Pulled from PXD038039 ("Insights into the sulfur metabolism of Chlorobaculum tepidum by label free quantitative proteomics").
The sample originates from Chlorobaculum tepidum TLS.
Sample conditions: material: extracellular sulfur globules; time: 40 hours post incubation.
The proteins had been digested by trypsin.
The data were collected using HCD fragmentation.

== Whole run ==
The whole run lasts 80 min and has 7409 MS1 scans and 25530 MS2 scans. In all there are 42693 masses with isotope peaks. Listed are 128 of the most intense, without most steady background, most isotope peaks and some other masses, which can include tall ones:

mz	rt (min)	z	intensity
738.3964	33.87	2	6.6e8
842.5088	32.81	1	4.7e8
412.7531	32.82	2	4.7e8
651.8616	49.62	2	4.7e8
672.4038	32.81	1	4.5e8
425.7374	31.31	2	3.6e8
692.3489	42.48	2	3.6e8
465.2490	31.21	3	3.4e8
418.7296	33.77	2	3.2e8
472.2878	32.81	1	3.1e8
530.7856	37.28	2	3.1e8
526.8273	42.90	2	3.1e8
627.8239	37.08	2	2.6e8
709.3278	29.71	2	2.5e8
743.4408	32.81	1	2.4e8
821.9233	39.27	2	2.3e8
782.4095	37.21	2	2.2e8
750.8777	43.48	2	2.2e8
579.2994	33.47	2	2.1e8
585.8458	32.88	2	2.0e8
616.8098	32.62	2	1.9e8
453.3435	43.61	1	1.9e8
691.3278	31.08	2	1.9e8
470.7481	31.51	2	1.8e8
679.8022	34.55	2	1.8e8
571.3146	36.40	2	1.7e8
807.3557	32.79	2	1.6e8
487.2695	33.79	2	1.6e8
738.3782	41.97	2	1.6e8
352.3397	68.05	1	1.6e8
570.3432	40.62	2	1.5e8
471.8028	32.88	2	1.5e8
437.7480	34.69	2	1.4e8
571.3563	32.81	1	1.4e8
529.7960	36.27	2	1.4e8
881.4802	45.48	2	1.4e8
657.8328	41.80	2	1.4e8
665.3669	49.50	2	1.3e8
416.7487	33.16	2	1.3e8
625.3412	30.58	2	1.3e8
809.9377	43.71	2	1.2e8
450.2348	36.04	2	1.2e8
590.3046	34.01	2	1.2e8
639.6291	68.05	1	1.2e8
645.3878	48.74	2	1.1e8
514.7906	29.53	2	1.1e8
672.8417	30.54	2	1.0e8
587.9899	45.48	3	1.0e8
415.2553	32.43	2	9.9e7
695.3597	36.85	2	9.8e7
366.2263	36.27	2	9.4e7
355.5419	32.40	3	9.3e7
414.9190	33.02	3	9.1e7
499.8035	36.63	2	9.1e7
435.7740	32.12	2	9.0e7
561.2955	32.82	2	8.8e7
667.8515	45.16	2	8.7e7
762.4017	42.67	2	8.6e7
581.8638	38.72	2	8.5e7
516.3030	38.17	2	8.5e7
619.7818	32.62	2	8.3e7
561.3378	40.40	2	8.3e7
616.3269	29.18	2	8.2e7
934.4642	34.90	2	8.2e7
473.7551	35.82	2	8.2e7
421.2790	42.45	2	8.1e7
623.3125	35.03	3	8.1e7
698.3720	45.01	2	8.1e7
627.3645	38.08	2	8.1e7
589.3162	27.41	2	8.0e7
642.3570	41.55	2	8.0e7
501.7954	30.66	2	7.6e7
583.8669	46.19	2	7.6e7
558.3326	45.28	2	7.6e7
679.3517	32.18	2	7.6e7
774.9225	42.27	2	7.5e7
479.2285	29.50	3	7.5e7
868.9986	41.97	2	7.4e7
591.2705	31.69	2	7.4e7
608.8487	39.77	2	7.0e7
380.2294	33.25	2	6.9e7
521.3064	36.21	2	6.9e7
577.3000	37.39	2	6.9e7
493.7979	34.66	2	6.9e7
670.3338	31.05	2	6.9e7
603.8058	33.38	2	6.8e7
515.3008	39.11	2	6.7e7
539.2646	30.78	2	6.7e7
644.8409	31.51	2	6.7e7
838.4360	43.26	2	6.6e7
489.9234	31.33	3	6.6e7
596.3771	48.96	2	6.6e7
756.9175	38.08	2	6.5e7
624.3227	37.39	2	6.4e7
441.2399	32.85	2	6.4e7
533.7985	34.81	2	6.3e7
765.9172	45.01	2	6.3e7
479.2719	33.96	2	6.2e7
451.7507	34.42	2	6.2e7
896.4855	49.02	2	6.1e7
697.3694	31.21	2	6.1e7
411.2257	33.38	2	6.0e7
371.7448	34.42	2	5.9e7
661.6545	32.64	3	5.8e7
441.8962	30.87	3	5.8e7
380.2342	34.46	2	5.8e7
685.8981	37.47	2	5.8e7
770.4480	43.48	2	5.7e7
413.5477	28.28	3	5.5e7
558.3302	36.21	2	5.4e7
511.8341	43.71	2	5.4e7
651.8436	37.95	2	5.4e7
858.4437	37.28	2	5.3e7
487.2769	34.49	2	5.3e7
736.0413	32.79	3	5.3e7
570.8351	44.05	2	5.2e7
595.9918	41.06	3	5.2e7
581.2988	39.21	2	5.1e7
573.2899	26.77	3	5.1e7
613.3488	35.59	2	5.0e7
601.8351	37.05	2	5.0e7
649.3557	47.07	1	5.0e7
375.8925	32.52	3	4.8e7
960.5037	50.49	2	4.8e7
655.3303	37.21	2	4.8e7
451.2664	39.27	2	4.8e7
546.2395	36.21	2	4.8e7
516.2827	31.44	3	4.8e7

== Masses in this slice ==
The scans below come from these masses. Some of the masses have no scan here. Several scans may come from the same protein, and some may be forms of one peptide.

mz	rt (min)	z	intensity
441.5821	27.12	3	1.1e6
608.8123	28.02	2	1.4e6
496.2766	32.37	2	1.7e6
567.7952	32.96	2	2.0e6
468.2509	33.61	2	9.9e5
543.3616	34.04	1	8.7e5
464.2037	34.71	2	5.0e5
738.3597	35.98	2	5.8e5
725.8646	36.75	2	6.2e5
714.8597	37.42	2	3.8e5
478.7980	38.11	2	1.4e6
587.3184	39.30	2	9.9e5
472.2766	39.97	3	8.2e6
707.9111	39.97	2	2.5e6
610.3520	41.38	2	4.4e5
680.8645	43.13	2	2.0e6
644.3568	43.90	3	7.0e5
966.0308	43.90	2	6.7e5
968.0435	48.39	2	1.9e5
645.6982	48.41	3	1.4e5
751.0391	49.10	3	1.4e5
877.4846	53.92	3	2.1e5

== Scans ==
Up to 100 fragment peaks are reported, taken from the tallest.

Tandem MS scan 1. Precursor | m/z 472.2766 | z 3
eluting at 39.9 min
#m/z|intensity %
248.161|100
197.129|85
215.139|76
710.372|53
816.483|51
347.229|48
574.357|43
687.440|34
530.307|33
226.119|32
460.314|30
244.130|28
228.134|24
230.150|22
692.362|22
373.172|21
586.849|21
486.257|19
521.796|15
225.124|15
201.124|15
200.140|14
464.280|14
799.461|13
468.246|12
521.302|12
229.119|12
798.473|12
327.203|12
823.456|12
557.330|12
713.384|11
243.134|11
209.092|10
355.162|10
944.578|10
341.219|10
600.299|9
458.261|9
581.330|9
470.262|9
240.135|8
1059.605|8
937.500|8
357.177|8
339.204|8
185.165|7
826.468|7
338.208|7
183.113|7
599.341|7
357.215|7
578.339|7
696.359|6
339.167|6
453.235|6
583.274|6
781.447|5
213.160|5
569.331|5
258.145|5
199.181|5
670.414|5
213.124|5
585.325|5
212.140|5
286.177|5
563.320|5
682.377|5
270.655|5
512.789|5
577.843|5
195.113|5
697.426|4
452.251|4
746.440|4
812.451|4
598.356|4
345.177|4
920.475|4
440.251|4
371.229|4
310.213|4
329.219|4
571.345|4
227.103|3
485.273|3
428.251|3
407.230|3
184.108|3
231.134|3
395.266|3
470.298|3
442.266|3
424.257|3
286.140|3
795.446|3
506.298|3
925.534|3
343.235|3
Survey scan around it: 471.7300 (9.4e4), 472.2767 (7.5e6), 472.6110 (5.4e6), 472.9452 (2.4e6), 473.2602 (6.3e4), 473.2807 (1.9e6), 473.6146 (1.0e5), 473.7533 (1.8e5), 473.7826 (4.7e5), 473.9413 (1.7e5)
Peptide matches:
  ELLDKEINLVTK [0.99]
Protein: Uncharacterized protein (CT1445, Q8KCH6)
Peak labels:
248.16	y2
347.23	y3
460.31	y4
574.36	y5
687.44	y6
816.48	y7
944.58	y8
1059.61	y9
530.31	y9²⁺
586.85	y10²⁺
243.13	b2
599.34	b5
230.15	y2-H2O
231.13	y2-NH3
329.22	y3-H2O
557.33	y5-NH3
670.41	y6-NH3
798.47	y7-H2O
799.46	y7-NH3
464.28	y8-NH3²⁺
521.30	y9-H2O²⁺
521.80	y9-NH3²⁺
577.84	y10-H2O²⁺
578.34	y10-NH3²⁺
225.12	b2-H2O
338.21	b3-H2O
453.24	b4-H2O
581.33	b5-H2O
710.37	b6-H2O
823.46	b7-H2O
937.50	b8-H2O
215.14	a2
571.35	a5
183.11	internal VT-H2O
185.17	internal LV-CO
200.14	internal IN-CO
201.12	internal VT
213.16	internal LV
228.13	internal IN
229.12	internal LD
240.14	internal KE-H2O
244.13	internal DK
258.15	internal KE
327.20	internal NLV
339.17	internal EIN-H2O
341.22	internal INL
355.16	internal DKE-H2O
357.18	internal EIN
357.22	internal LDK
371.23	internal KEI
373.17	internal DKE
428.25	internal NLVT
470.26	internal EINL
470.30	internal LLDK
485.27	internal KEIN
486.26	internal LDKE

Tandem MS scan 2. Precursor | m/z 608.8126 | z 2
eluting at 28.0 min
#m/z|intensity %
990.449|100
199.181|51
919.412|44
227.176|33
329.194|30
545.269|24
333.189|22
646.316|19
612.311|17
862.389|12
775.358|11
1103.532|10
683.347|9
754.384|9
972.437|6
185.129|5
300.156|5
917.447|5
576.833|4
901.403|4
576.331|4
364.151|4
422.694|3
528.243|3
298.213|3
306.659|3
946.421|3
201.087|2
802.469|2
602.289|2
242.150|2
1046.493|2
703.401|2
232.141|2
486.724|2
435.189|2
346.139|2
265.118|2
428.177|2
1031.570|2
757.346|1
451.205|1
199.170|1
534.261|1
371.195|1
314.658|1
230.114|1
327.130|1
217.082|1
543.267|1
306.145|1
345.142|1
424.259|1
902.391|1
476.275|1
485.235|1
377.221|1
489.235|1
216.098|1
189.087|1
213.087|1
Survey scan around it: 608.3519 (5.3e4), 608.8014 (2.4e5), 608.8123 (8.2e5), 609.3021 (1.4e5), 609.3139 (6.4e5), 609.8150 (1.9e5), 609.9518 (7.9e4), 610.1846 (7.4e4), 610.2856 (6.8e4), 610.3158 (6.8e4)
Peptide matches:
  ILAGSETPDTGR [0.99]
Protein: ABC transporter, ATP-binding protein (CT1303, Q8KCV7)
Peak labels:
232.14	y2
333.19	y3
545.27	y5
646.32	y6
775.36	y7
862.39	y8
919.41	y9
990.45	y10
1103.53	y11
227.18	b2
298.21	b3
528.24	y5-NH3
314.66	y6-H2O²⁺
757.35	y7-H2O
422.69	y8-H2O²⁺
901.40	y9-H2O
902.39	y9-NH3
451.21	y9-H2O²⁺
972.44	y10-H2O
486.72	y10-H2O²⁺
543.27	y11-H2O²⁺
424.26	b5-H2O
199.18	a2
185.13	internal LA
189.09	internal SE-CO
213.09	internal PD
216.10	internal AGS
217.08	internal SE
242.15	internal LAG
345.14	internal AGSE

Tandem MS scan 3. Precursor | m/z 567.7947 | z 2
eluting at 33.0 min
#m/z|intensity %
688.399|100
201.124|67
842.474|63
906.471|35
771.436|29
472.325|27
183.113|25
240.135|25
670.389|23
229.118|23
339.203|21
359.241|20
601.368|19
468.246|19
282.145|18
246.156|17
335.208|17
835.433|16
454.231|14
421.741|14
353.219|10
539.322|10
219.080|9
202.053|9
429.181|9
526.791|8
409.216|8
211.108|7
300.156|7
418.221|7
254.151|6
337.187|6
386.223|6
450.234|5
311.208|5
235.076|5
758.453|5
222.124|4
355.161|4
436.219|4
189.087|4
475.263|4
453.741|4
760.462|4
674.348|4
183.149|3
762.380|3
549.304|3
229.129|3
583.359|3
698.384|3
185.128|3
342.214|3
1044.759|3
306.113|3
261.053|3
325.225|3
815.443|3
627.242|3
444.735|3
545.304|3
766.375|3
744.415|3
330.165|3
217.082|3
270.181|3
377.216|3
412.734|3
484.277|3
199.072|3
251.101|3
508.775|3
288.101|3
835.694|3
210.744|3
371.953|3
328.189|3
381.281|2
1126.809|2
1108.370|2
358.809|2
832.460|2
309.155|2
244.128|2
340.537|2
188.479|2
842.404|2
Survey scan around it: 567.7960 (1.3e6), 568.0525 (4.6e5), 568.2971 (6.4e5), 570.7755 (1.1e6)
Peptide matches:
  EVAM[Oxidation]SELLAR [0.99]
Protein: Ribosomal silencing factor RsfS (rsfS, Q8KG28)
Peak labels:
246.16	y2
359.24	y3
472.33	y4
601.37	y5
688.40	y6
835.43	y7
418.22	y7²⁺
906.47	y8
453.74	y8²⁺
229.12	b2
300.16	b3
229.13	y2-NH3
342.21	y3-NH3
583.36	y5-H2O
670.39	y6-H2O
771.44	y7-CH4SO
386.22	y7-CH4SO²⁺
409.22	y7-H2O²⁺
842.47	y8-CH4SO
421.74	y8-CH4SO²⁺
444.74	y8-H2O²⁺
211.11	b2-H2O
282.15	b3-H2O
429.18	b4-H2O
201.12	a2
185.13	internal LA
189.09	internal SE-CO
199.07	internal SE-H2O
217.08	internal SE
219.08	internal AM[Oxidation]
235.08	internal M[Oxidation]S
288.10	internal AM[Oxidation]S-H2O
306.11	internal AM[Oxidation]S
330.17	internal SEL

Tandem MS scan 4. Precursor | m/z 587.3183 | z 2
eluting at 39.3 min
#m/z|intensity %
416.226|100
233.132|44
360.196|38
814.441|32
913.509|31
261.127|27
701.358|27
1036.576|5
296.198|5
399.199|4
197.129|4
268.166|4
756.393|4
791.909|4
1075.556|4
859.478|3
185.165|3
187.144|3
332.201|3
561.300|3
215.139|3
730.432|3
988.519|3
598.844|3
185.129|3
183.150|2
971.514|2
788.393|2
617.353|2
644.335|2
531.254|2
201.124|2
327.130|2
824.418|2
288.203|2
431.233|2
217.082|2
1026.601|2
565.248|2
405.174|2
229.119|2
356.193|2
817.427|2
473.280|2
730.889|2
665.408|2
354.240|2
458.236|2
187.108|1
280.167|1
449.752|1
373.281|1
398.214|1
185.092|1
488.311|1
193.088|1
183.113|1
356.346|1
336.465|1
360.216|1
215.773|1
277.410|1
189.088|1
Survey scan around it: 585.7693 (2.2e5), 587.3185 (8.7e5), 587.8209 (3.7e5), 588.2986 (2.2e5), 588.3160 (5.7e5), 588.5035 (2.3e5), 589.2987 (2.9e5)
Peptide matches:
  M[Oxidation]IVLGIDPGSR [0.99]
Protein: Crossover junction endodeoxyribonuclease RuvC (ruvC, Q8KBW8)
Peak labels:
416.23	y4
531.25	y5
644.34	y6
701.36	y7
814.44	y8
913.51	y9
1026.60	y10
261.13	b2
360.20	b3
473.28	b4
398.21	y4-H2O
399.20	y4-NH3
197.13	b2-CH4SO
296.20	b3-CH4SO
233.13	a2
332.20	a3
201.12	internal ID-CO
229.12	internal ID

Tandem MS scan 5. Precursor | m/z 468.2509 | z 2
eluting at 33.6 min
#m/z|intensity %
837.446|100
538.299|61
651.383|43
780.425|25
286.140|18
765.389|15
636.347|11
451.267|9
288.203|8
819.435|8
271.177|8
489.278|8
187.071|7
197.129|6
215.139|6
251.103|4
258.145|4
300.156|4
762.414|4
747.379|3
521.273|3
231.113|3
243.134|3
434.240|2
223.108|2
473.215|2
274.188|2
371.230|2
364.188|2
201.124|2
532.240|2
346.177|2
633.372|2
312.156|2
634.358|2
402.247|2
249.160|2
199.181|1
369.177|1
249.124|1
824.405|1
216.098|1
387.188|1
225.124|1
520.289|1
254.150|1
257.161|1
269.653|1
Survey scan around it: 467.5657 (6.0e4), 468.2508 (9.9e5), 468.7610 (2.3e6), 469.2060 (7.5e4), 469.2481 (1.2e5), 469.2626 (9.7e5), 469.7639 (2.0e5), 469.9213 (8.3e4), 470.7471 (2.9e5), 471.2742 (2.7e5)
Peptide matches:
  GIEFSQVR [0.90]
Protein: VWFA domain-containing protein (CT0062, Q8KGA6)
Peak labels:
274.19	y2
402.25	y3
489.28	y4
636.35	y5
765.39	y6
300.16	b3
257.16	y2-NH3
747.38	y6-H2O
Apparently also in the isolation window: VGEISYIR/2 at m/z 468.76, with b3 286.14, y2 288.20, y3 451.27, y4 538.30, y5 651.38, y6 780.43, y7 837.45

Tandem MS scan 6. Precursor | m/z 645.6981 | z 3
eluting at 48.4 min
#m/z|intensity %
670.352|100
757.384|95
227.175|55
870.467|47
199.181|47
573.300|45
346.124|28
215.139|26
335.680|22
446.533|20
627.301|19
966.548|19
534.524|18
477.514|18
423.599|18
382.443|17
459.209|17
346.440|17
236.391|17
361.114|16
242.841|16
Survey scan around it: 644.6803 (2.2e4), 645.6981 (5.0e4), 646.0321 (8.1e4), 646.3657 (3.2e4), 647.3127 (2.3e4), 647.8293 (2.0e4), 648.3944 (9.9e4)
Peptide matches:
  LLILDEPTAVLSPPETAR [0.90]
Protein: ABC transporter, ATP-binding protein (CT1197.1, Q4W545)
Peak labels:
573.30	y5
670.35	y6
335.68	y6²⁺
757.38	y7
870.47	y8
227.18	b2
966.55	b9
199.18	a2

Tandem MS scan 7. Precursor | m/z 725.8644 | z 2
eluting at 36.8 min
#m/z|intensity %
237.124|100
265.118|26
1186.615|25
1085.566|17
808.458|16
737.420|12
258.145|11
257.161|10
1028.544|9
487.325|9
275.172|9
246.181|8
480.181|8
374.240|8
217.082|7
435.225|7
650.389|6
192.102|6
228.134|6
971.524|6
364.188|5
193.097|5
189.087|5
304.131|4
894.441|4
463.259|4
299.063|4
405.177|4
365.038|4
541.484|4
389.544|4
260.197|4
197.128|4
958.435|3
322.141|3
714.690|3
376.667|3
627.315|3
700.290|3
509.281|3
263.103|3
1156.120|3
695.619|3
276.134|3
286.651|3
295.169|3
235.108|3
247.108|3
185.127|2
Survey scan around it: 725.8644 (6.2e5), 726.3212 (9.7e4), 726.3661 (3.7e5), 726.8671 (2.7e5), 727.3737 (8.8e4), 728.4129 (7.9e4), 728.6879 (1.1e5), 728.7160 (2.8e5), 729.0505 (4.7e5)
Peptide matches:
  TYTGGYASYLVQK [0.99]
Protein: ABC transporter, ATP-binding protein (CT1303, Q8KCV7)
Peak labels:
275.17	y2
374.24	y3
487.33	y4
650.39	y5
737.42	y6
808.46	y7
971.52	y8
1028.54	y9
1085.57	y10
1186.62	y11
265.12	b2
257.16	y2-H2O
258.15	y2-NH3
247.11	b2-H2O
405.18	b4-H2O
237.12	a2
228.13	internal VQ
235.11	internal YA
304.13	internal YTG-H2O
322.14	internal YTG
364.19	internal SYL
435.23	internal ASYL
463.26	internal SYLV

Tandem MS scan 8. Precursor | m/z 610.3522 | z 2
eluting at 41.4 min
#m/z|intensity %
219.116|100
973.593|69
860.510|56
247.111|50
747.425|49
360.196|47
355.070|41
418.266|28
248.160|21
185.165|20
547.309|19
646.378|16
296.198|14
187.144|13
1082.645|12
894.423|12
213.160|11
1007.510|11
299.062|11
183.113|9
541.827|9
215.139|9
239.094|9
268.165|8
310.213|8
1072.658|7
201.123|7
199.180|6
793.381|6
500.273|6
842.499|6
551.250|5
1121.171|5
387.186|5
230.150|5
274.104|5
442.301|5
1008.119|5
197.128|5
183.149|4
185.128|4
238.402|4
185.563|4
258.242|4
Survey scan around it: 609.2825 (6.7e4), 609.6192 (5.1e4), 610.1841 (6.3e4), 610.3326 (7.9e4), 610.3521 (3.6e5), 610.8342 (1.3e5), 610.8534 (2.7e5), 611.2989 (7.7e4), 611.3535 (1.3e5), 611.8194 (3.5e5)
Peptide matches:
  M[Oxidation]VLLTVEGITK [0.99]
Protein: ABC transporter, ATP-binding protein (CT1303, Q8KCV7)
Peak labels:
248.16	y2
418.27	y4
547.31	y5
646.38	y6
747.43	y7
860.51	y8
973.59	y9
1072.66	y10
247.11	b2
360.20	b3
230.15	y2-H2O
842.50	y8-H2O
183.11	b2-CH4SO
296.20	b3-CH4SO
219.12	a2
185.17	internal VL-CO
187.14	internal LT-CO
197.13	internal LT-H2O
201.12	internal TV
213.16	internal VL
215.14	internal LT
387.19	internal TVEG

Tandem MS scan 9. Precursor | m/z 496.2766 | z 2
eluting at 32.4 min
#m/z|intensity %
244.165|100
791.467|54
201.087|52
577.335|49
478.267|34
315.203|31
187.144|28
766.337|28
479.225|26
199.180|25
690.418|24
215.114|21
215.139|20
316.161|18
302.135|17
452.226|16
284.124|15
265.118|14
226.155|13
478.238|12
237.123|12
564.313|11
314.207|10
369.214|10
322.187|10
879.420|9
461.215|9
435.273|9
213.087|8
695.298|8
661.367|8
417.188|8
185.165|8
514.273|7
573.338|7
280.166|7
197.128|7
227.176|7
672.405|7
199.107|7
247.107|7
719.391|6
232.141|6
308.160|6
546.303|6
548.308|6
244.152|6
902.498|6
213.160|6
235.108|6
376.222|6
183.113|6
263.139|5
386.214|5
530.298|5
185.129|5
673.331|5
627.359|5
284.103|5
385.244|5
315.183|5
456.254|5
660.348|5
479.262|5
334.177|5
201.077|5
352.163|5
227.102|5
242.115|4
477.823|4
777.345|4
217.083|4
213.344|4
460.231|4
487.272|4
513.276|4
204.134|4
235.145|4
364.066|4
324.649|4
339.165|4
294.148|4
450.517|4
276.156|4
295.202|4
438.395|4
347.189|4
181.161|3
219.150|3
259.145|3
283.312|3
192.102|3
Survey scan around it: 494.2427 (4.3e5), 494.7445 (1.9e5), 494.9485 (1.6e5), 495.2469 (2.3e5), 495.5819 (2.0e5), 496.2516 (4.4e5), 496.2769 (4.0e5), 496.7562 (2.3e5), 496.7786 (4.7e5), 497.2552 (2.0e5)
Peptide matches:
  AETLVYAPK [0.99]
Protein: ABC transporter, ATP-binding protein (CT1303, Q8KCV7)
Peak labels:
244.17	y2
315.20	y3
478.27	y4
577.34	y5
690.42	y6
791.47	y7
201.09	b2
302.14	b3
226.16	y2-H2O
902.50	y8-H2O
284.12	b3-H2O
487.27	precursor-H2O²⁺
314.21	internal TLV
334.18	internal VYA
376.22	internal LVY

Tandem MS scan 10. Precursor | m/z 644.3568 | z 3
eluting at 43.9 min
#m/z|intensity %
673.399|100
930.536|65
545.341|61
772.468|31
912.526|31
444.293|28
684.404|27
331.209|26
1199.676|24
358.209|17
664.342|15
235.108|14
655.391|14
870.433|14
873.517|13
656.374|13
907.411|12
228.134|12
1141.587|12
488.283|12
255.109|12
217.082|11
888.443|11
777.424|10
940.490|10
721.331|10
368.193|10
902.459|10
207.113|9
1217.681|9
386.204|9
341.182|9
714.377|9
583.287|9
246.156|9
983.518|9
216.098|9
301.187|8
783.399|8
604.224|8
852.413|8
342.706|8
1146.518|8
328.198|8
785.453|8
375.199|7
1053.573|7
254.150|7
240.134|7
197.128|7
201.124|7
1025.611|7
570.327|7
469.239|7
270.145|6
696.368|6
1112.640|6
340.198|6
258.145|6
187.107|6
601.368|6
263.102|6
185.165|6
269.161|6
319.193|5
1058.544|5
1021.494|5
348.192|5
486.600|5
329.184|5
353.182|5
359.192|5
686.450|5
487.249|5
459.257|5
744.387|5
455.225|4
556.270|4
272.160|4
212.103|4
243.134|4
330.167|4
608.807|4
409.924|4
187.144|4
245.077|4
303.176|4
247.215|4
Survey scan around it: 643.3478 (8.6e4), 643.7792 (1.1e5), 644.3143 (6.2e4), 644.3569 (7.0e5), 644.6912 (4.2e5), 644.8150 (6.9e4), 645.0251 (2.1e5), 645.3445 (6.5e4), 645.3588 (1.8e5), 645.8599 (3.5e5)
Peptide matches:
  AGSGLTGGISSLGTVQTLGVR [0.99]
Protein: Protein-export membrane protein SecG (CT0737, Q8KEF2)
Peak labels:
331.21	y3
444.29	y4
545.34	y5
673.40	y6
772.47	y7
873.52	y8
930.54	y9
1217.68	y12
216.10	b3
386.20	b5
487.25	b6
714.38	b9
888.44	b11
1058.54	b13
655.39	y6-H2O
656.37	y6-NH3
328.20	y6-H2O²⁺
912.53	y9-H2O
1025.61	y10-H2O
1112.64	y11-H2O
1199.68	y12-H2O
255.11	b4-H2O
368.19	b5-H2O
469.24	b6-H2O
583.29	b8-H2O
696.37	b9-H2O
783.40	b10-H2O
870.43	b11-H2O
983.52	b12-H2O
1141.59	b14-H2O
358.21	a5
459.26	a6
201.12	internal IS
228.13	internal VQ
240.13	internal SGL-H2O
254.15	internal GLT-H2O
258.15	internal SGL
272.16	internal GLT
329.18	internal TVQ
359.19	internal SGLT

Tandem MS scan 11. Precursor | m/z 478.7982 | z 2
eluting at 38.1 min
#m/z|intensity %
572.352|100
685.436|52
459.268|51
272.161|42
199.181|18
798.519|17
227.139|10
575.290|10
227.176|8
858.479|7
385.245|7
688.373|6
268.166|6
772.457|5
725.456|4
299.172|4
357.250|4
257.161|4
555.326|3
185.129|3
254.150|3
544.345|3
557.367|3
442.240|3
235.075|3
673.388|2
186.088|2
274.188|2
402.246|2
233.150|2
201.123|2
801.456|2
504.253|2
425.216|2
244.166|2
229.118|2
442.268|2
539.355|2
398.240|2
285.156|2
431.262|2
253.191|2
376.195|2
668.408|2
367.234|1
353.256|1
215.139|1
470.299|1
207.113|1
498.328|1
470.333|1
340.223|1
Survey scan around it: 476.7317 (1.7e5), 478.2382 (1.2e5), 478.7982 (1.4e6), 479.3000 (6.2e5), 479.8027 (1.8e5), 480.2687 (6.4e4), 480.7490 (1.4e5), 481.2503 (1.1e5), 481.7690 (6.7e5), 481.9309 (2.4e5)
Peptide matches:
  SALILGQVR [0.99]
Protein: Crossover junction endodeoxyribonuclease RuvC (ruvC, Q8KBW8)
Peak labels:
274.19	y2
402.25	y3
459.27	y4
572.35	y5
685.44	y6
798.52	y7
272.16	b3
385.25	b4
498.33	b5
257.16	y2-NH3
442.24	y4-NH3
555.33	y5-NH3
668.41	y6-NH3
254.15	b3-H2O
367.23	b4-H2O
244.17	a3
357.25	a4
470.33	a5
186.09	internal GQ
199.18	internal LI-CO
227.18	internal LI
285.16	internal GQV
299.17	internal LGQ
398.24	internal LGQV
Apparently also in the isolation window: AIVEIGNLK/2 at m/z 478.79, with b2 185.13, y4 431.26, y5 544.35, y6 673.39, y7 772.46

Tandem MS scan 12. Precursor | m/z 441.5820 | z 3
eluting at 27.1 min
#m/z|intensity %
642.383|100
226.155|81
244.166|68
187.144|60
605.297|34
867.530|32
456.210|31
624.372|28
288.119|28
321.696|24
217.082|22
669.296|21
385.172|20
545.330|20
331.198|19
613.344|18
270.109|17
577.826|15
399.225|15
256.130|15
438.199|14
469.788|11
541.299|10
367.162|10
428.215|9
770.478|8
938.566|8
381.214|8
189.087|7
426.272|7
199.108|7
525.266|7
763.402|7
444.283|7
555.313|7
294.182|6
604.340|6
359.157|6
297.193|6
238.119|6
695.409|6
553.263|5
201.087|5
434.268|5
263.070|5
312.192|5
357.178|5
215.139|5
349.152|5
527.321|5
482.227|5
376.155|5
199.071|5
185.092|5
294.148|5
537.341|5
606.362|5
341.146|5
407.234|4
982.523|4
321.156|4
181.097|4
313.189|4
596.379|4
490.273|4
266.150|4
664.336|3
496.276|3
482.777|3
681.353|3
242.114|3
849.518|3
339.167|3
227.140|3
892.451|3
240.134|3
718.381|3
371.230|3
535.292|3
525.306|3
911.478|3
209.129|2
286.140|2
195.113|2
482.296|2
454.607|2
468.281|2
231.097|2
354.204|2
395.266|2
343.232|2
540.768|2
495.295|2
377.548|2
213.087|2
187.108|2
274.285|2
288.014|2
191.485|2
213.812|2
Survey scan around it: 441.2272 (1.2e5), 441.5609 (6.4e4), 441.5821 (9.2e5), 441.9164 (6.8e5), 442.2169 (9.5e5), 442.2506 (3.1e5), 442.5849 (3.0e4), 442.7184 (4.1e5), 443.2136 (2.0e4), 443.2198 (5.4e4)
Peptide matches:
  PASEAPKPTLSPK [0.99]
Protein: ABC transporter, ATP-binding protein (CT1303, Q8KCV7)
Peak labels:
244.17	y2
331.20	y3
444.28	y4
545.33	y5
642.38	y6
321.70	y6²⁺
770.48	y7
867.53	y8
434.27	y8²⁺
938.57	y9
469.79	y9²⁺
577.83	y11²⁺
613.34	y12²⁺
256.13	b3
385.17	b4
456.21	b5
553.26	b6
681.35	b7
226.16	y2-H2O
227.14	y2-NH3
313.19	y3-H2O
426.27	y4-H2O
527.32	y5-H2O
624.37	y6-H2O
849.52	y8-H2O
525.31	y10-H2O²⁺
604.34	y12-H2O²⁺
238.12	b3-H2O
367.16	b4-H2O
438.20	b5-H2O
664.34	b7-NH3
357.18	a4
428.22	a5
525.27	a6
181.10	internal PT-H2O
185.09	internal SP
187.14	internal TL-CO
189.09	internal SE-CO
199.07	internal SE-H2O
199.11	internal PT
201.09	internal EA
215.14	internal TL
217.08	internal SE
270.11	internal ASE-H2O
288.12	internal ASE
294.18	internal PTL-H2O
297.19	internal APK
312.19	internal PTL
359.16	internal ASEA
399.23	internal PTLS
496.28	internal PTLSP
537.34	internal PKPTL

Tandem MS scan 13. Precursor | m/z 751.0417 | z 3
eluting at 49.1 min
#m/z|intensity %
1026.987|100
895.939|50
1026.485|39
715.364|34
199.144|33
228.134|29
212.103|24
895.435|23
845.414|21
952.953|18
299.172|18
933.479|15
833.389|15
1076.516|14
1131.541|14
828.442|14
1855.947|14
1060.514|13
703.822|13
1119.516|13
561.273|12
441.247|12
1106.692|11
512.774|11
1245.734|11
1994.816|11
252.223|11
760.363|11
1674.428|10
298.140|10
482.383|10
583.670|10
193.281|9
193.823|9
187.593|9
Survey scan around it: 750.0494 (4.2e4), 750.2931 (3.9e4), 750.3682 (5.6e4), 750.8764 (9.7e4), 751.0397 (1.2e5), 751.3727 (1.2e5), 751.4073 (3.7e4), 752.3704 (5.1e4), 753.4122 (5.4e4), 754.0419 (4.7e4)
Peptide matches: unknown

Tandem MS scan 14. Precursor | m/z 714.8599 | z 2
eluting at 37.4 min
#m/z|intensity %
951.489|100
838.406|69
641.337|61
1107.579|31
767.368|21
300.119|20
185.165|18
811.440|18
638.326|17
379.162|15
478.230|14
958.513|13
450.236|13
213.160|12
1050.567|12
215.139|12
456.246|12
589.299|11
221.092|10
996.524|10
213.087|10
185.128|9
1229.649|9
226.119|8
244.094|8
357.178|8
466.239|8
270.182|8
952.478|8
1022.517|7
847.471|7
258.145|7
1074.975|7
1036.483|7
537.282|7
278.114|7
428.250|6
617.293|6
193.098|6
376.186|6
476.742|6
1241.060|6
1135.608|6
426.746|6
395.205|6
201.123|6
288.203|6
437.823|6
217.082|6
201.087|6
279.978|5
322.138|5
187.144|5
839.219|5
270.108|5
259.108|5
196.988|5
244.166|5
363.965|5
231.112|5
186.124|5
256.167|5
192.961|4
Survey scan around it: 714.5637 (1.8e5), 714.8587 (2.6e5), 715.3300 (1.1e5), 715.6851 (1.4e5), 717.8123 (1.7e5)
Peptide matches:
  TGYGVIAETAAGYR [0.99]
Protein: Crossover junction endodeoxyribonuclease RuvC (ruvC, Q8KBW8)
Peak labels:
395.21	y3
466.24	y4
537.28	y5
638.33	y6
767.37	y7
838.41	y8
951.49	y9
1050.57	y10
1107.58	y11
322.14	b3
379.16	b4
478.23	b5
450.24	a5
185.13	internal IA
185.17	internal VI-CO
193.10	internal GY-CO
201.09	internal AE
213.16	internal VI
221.09	internal GY
270.18	internal GVI
278.11	internal GYG

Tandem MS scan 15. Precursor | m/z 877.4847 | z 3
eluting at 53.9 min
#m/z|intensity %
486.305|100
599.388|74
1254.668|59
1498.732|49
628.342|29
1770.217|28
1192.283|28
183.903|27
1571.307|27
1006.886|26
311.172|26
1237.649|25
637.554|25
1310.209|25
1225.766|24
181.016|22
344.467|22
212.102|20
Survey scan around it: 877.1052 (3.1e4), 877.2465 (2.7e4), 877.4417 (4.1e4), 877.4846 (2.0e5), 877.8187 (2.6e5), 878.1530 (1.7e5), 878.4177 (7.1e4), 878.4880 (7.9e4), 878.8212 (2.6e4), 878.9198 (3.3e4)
Peptide matches:
  QLIGAPNVLLLDEPTNDLDIPTLR [0.60]
Protein: ABC transporter, ATP-binding protein (CT1303, Q8KCV7), if the peptide is right
Peak labels:
486.31	y4
599.39	y5
1254.67	y11
1498.73	y13
1237.65	y11-NH3
212.10	internal PN
311.17	internal PNV

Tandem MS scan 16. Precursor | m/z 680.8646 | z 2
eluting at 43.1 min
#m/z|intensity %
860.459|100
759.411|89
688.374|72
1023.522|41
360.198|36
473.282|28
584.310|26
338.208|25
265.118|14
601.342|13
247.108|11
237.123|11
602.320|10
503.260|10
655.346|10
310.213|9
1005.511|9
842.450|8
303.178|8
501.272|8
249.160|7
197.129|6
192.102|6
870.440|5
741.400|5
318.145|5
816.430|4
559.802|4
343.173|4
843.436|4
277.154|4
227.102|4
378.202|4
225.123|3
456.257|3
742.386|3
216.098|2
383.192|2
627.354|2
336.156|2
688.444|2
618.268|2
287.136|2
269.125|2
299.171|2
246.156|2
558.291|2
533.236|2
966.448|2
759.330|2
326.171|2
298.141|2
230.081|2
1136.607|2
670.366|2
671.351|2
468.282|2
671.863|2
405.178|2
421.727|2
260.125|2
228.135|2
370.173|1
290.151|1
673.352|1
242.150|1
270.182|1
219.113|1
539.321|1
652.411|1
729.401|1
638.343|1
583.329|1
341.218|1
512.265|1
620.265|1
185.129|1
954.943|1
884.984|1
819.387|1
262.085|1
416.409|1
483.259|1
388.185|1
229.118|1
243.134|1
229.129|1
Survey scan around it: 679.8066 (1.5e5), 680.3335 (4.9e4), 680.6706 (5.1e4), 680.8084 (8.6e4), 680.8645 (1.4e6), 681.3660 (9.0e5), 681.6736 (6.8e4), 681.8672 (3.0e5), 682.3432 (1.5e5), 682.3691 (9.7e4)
Peptide matches:
  [Gln->pyro-Glu]-QIIYTASQIGGAR [0.99]
Protein: Uncharacterized protein (CT1445, Q8KCH6)
Peak labels:
246.16	y2
303.18	y3
360.20	y4
473.28	y5
601.34	y6
688.37	y7
759.41	y8
860.46	y9
1023.52	y10
512.27	y10²⁺
1136.61	y11
225.12	b2
338.21	b3
501.27	b4
602.32	b5
673.35	b6
229.13	y2-NH3
343.17	y4-NH3
456.26	y5-NH3
670.37	y7-H2O
671.35	y7-NH3
741.40	y8-H2O
842.45	y9-H2O
843.44	y9-NH3
421.73	y9-H2O²⁺
1005.51	y10-H2O
503.26	y10-H2O²⁺
559.80	y11-H2O²⁺
483.26	b4-H2O
584.31	b5-H2O
655.35	b6-H2O
870.44	b8-H2O
197.13	a2
310.21	a3
671.86	precursor-H2O²⁺
216.10	internal SQ
228.14	internal IGG
237.12	internal YT-CO
242.15	internal QI
247.11	internal YT-H2O
249.16	internal IY-CO
260.13	internal TAS
265.12	internal YT
269.13	internal ASQ-H2O
277.15	internal IY
287.14	internal ASQ
299.17	internal QIG
318.15	internal YTA-H2O
336.16	internal YTA
378.20	internal IYT
388.19	internal TASQ

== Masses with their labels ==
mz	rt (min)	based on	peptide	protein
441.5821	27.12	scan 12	PASEAPKPTLSPK	ABC transporter, ATP-binding protein (Q8KCV7)
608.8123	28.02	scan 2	ILAGSETPDTGR	ABC transporter, ATP-binding protein (Q8KCV7)
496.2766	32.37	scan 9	AETLVYAPK	ABC transporter, ATP-binding protein (Q8KCV7)
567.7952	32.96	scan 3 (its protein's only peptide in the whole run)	EVAM[Oxidation]SELLAR	rsfS (rests on one peptide)
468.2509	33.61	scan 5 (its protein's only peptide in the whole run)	GIEFSQVR	VWFA domain-containing protein (Q8KGA6) (rests on one peptide)
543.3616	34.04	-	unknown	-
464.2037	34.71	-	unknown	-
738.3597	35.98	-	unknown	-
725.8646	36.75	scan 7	TYTGGYASYLVQK	ABC transporter, ATP-binding protein (Q8KCV7)
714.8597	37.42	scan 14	TGYGVIAETAAGYR	ruvC
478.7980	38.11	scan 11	SALILGQVR	ruvC
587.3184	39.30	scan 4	M[Oxidation]IVLGIDPGSR	ruvC
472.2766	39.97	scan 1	ELLDKEINLVTK	Uncharacterized protein (Q8KCH6)
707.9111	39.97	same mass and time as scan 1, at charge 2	ELLDKEINLVTK	Uncharacterized protein (Q8KCH6)
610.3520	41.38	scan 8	M[Oxidation]VLLTVEGITK	ABC transporter, ATP-binding protein (Q8KCV7)
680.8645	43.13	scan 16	[Gln->pyro-Glu]-QIIYTASQIGGAR	Uncharacterized protein (Q8KCH6)
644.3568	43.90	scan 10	AGSGLTGGISSLGTVQTLGVR	Protein-export membrane protein SecG (Q8KEF2)
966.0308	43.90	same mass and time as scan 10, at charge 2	AGSGLTGGISSLGTVQTLGVR	Protein-export membrane protein SecG (Q8KEF2)
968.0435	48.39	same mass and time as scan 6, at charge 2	LLILDEPTAVLSPPETAR	ABC transporter, ATP-binding protein (Q4W545)
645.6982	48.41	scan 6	LLILDEPTAVLSPPETAR	ABC transporter, ATP-binding protein (Q4W545)
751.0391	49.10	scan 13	unknown	-
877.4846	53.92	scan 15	QLIGAPNVLLLDEPTNDLDIPTLR (uncertain)	ABC transporter, ATP-binding protein (Q8KCV7), if the peptide is right

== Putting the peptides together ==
- Scans 1 and 16: 2 peptides of Uncharacterized protein (CT1445, Q8KCH6). These scans cover residues 5-29 of its 74 residues.
- Scans 2, 7, 8, 9 and 12: 5 peptides of ABC transporter, ATP-binding protein (CT1303, Q8KCV7). These scans cover residues 1-11, 48-59, 236-248, 291-299 and 551-563 of its 634 residues. Scan 15 may belong here too.
- Scans 4, 11 and 14: 3 peptides of Crossover junction endodeoxyribonuclease RuvC (ruvC, Q8KBW8). These scans cover residues 1-11, 13-26 and 77-85 of its 186 residues.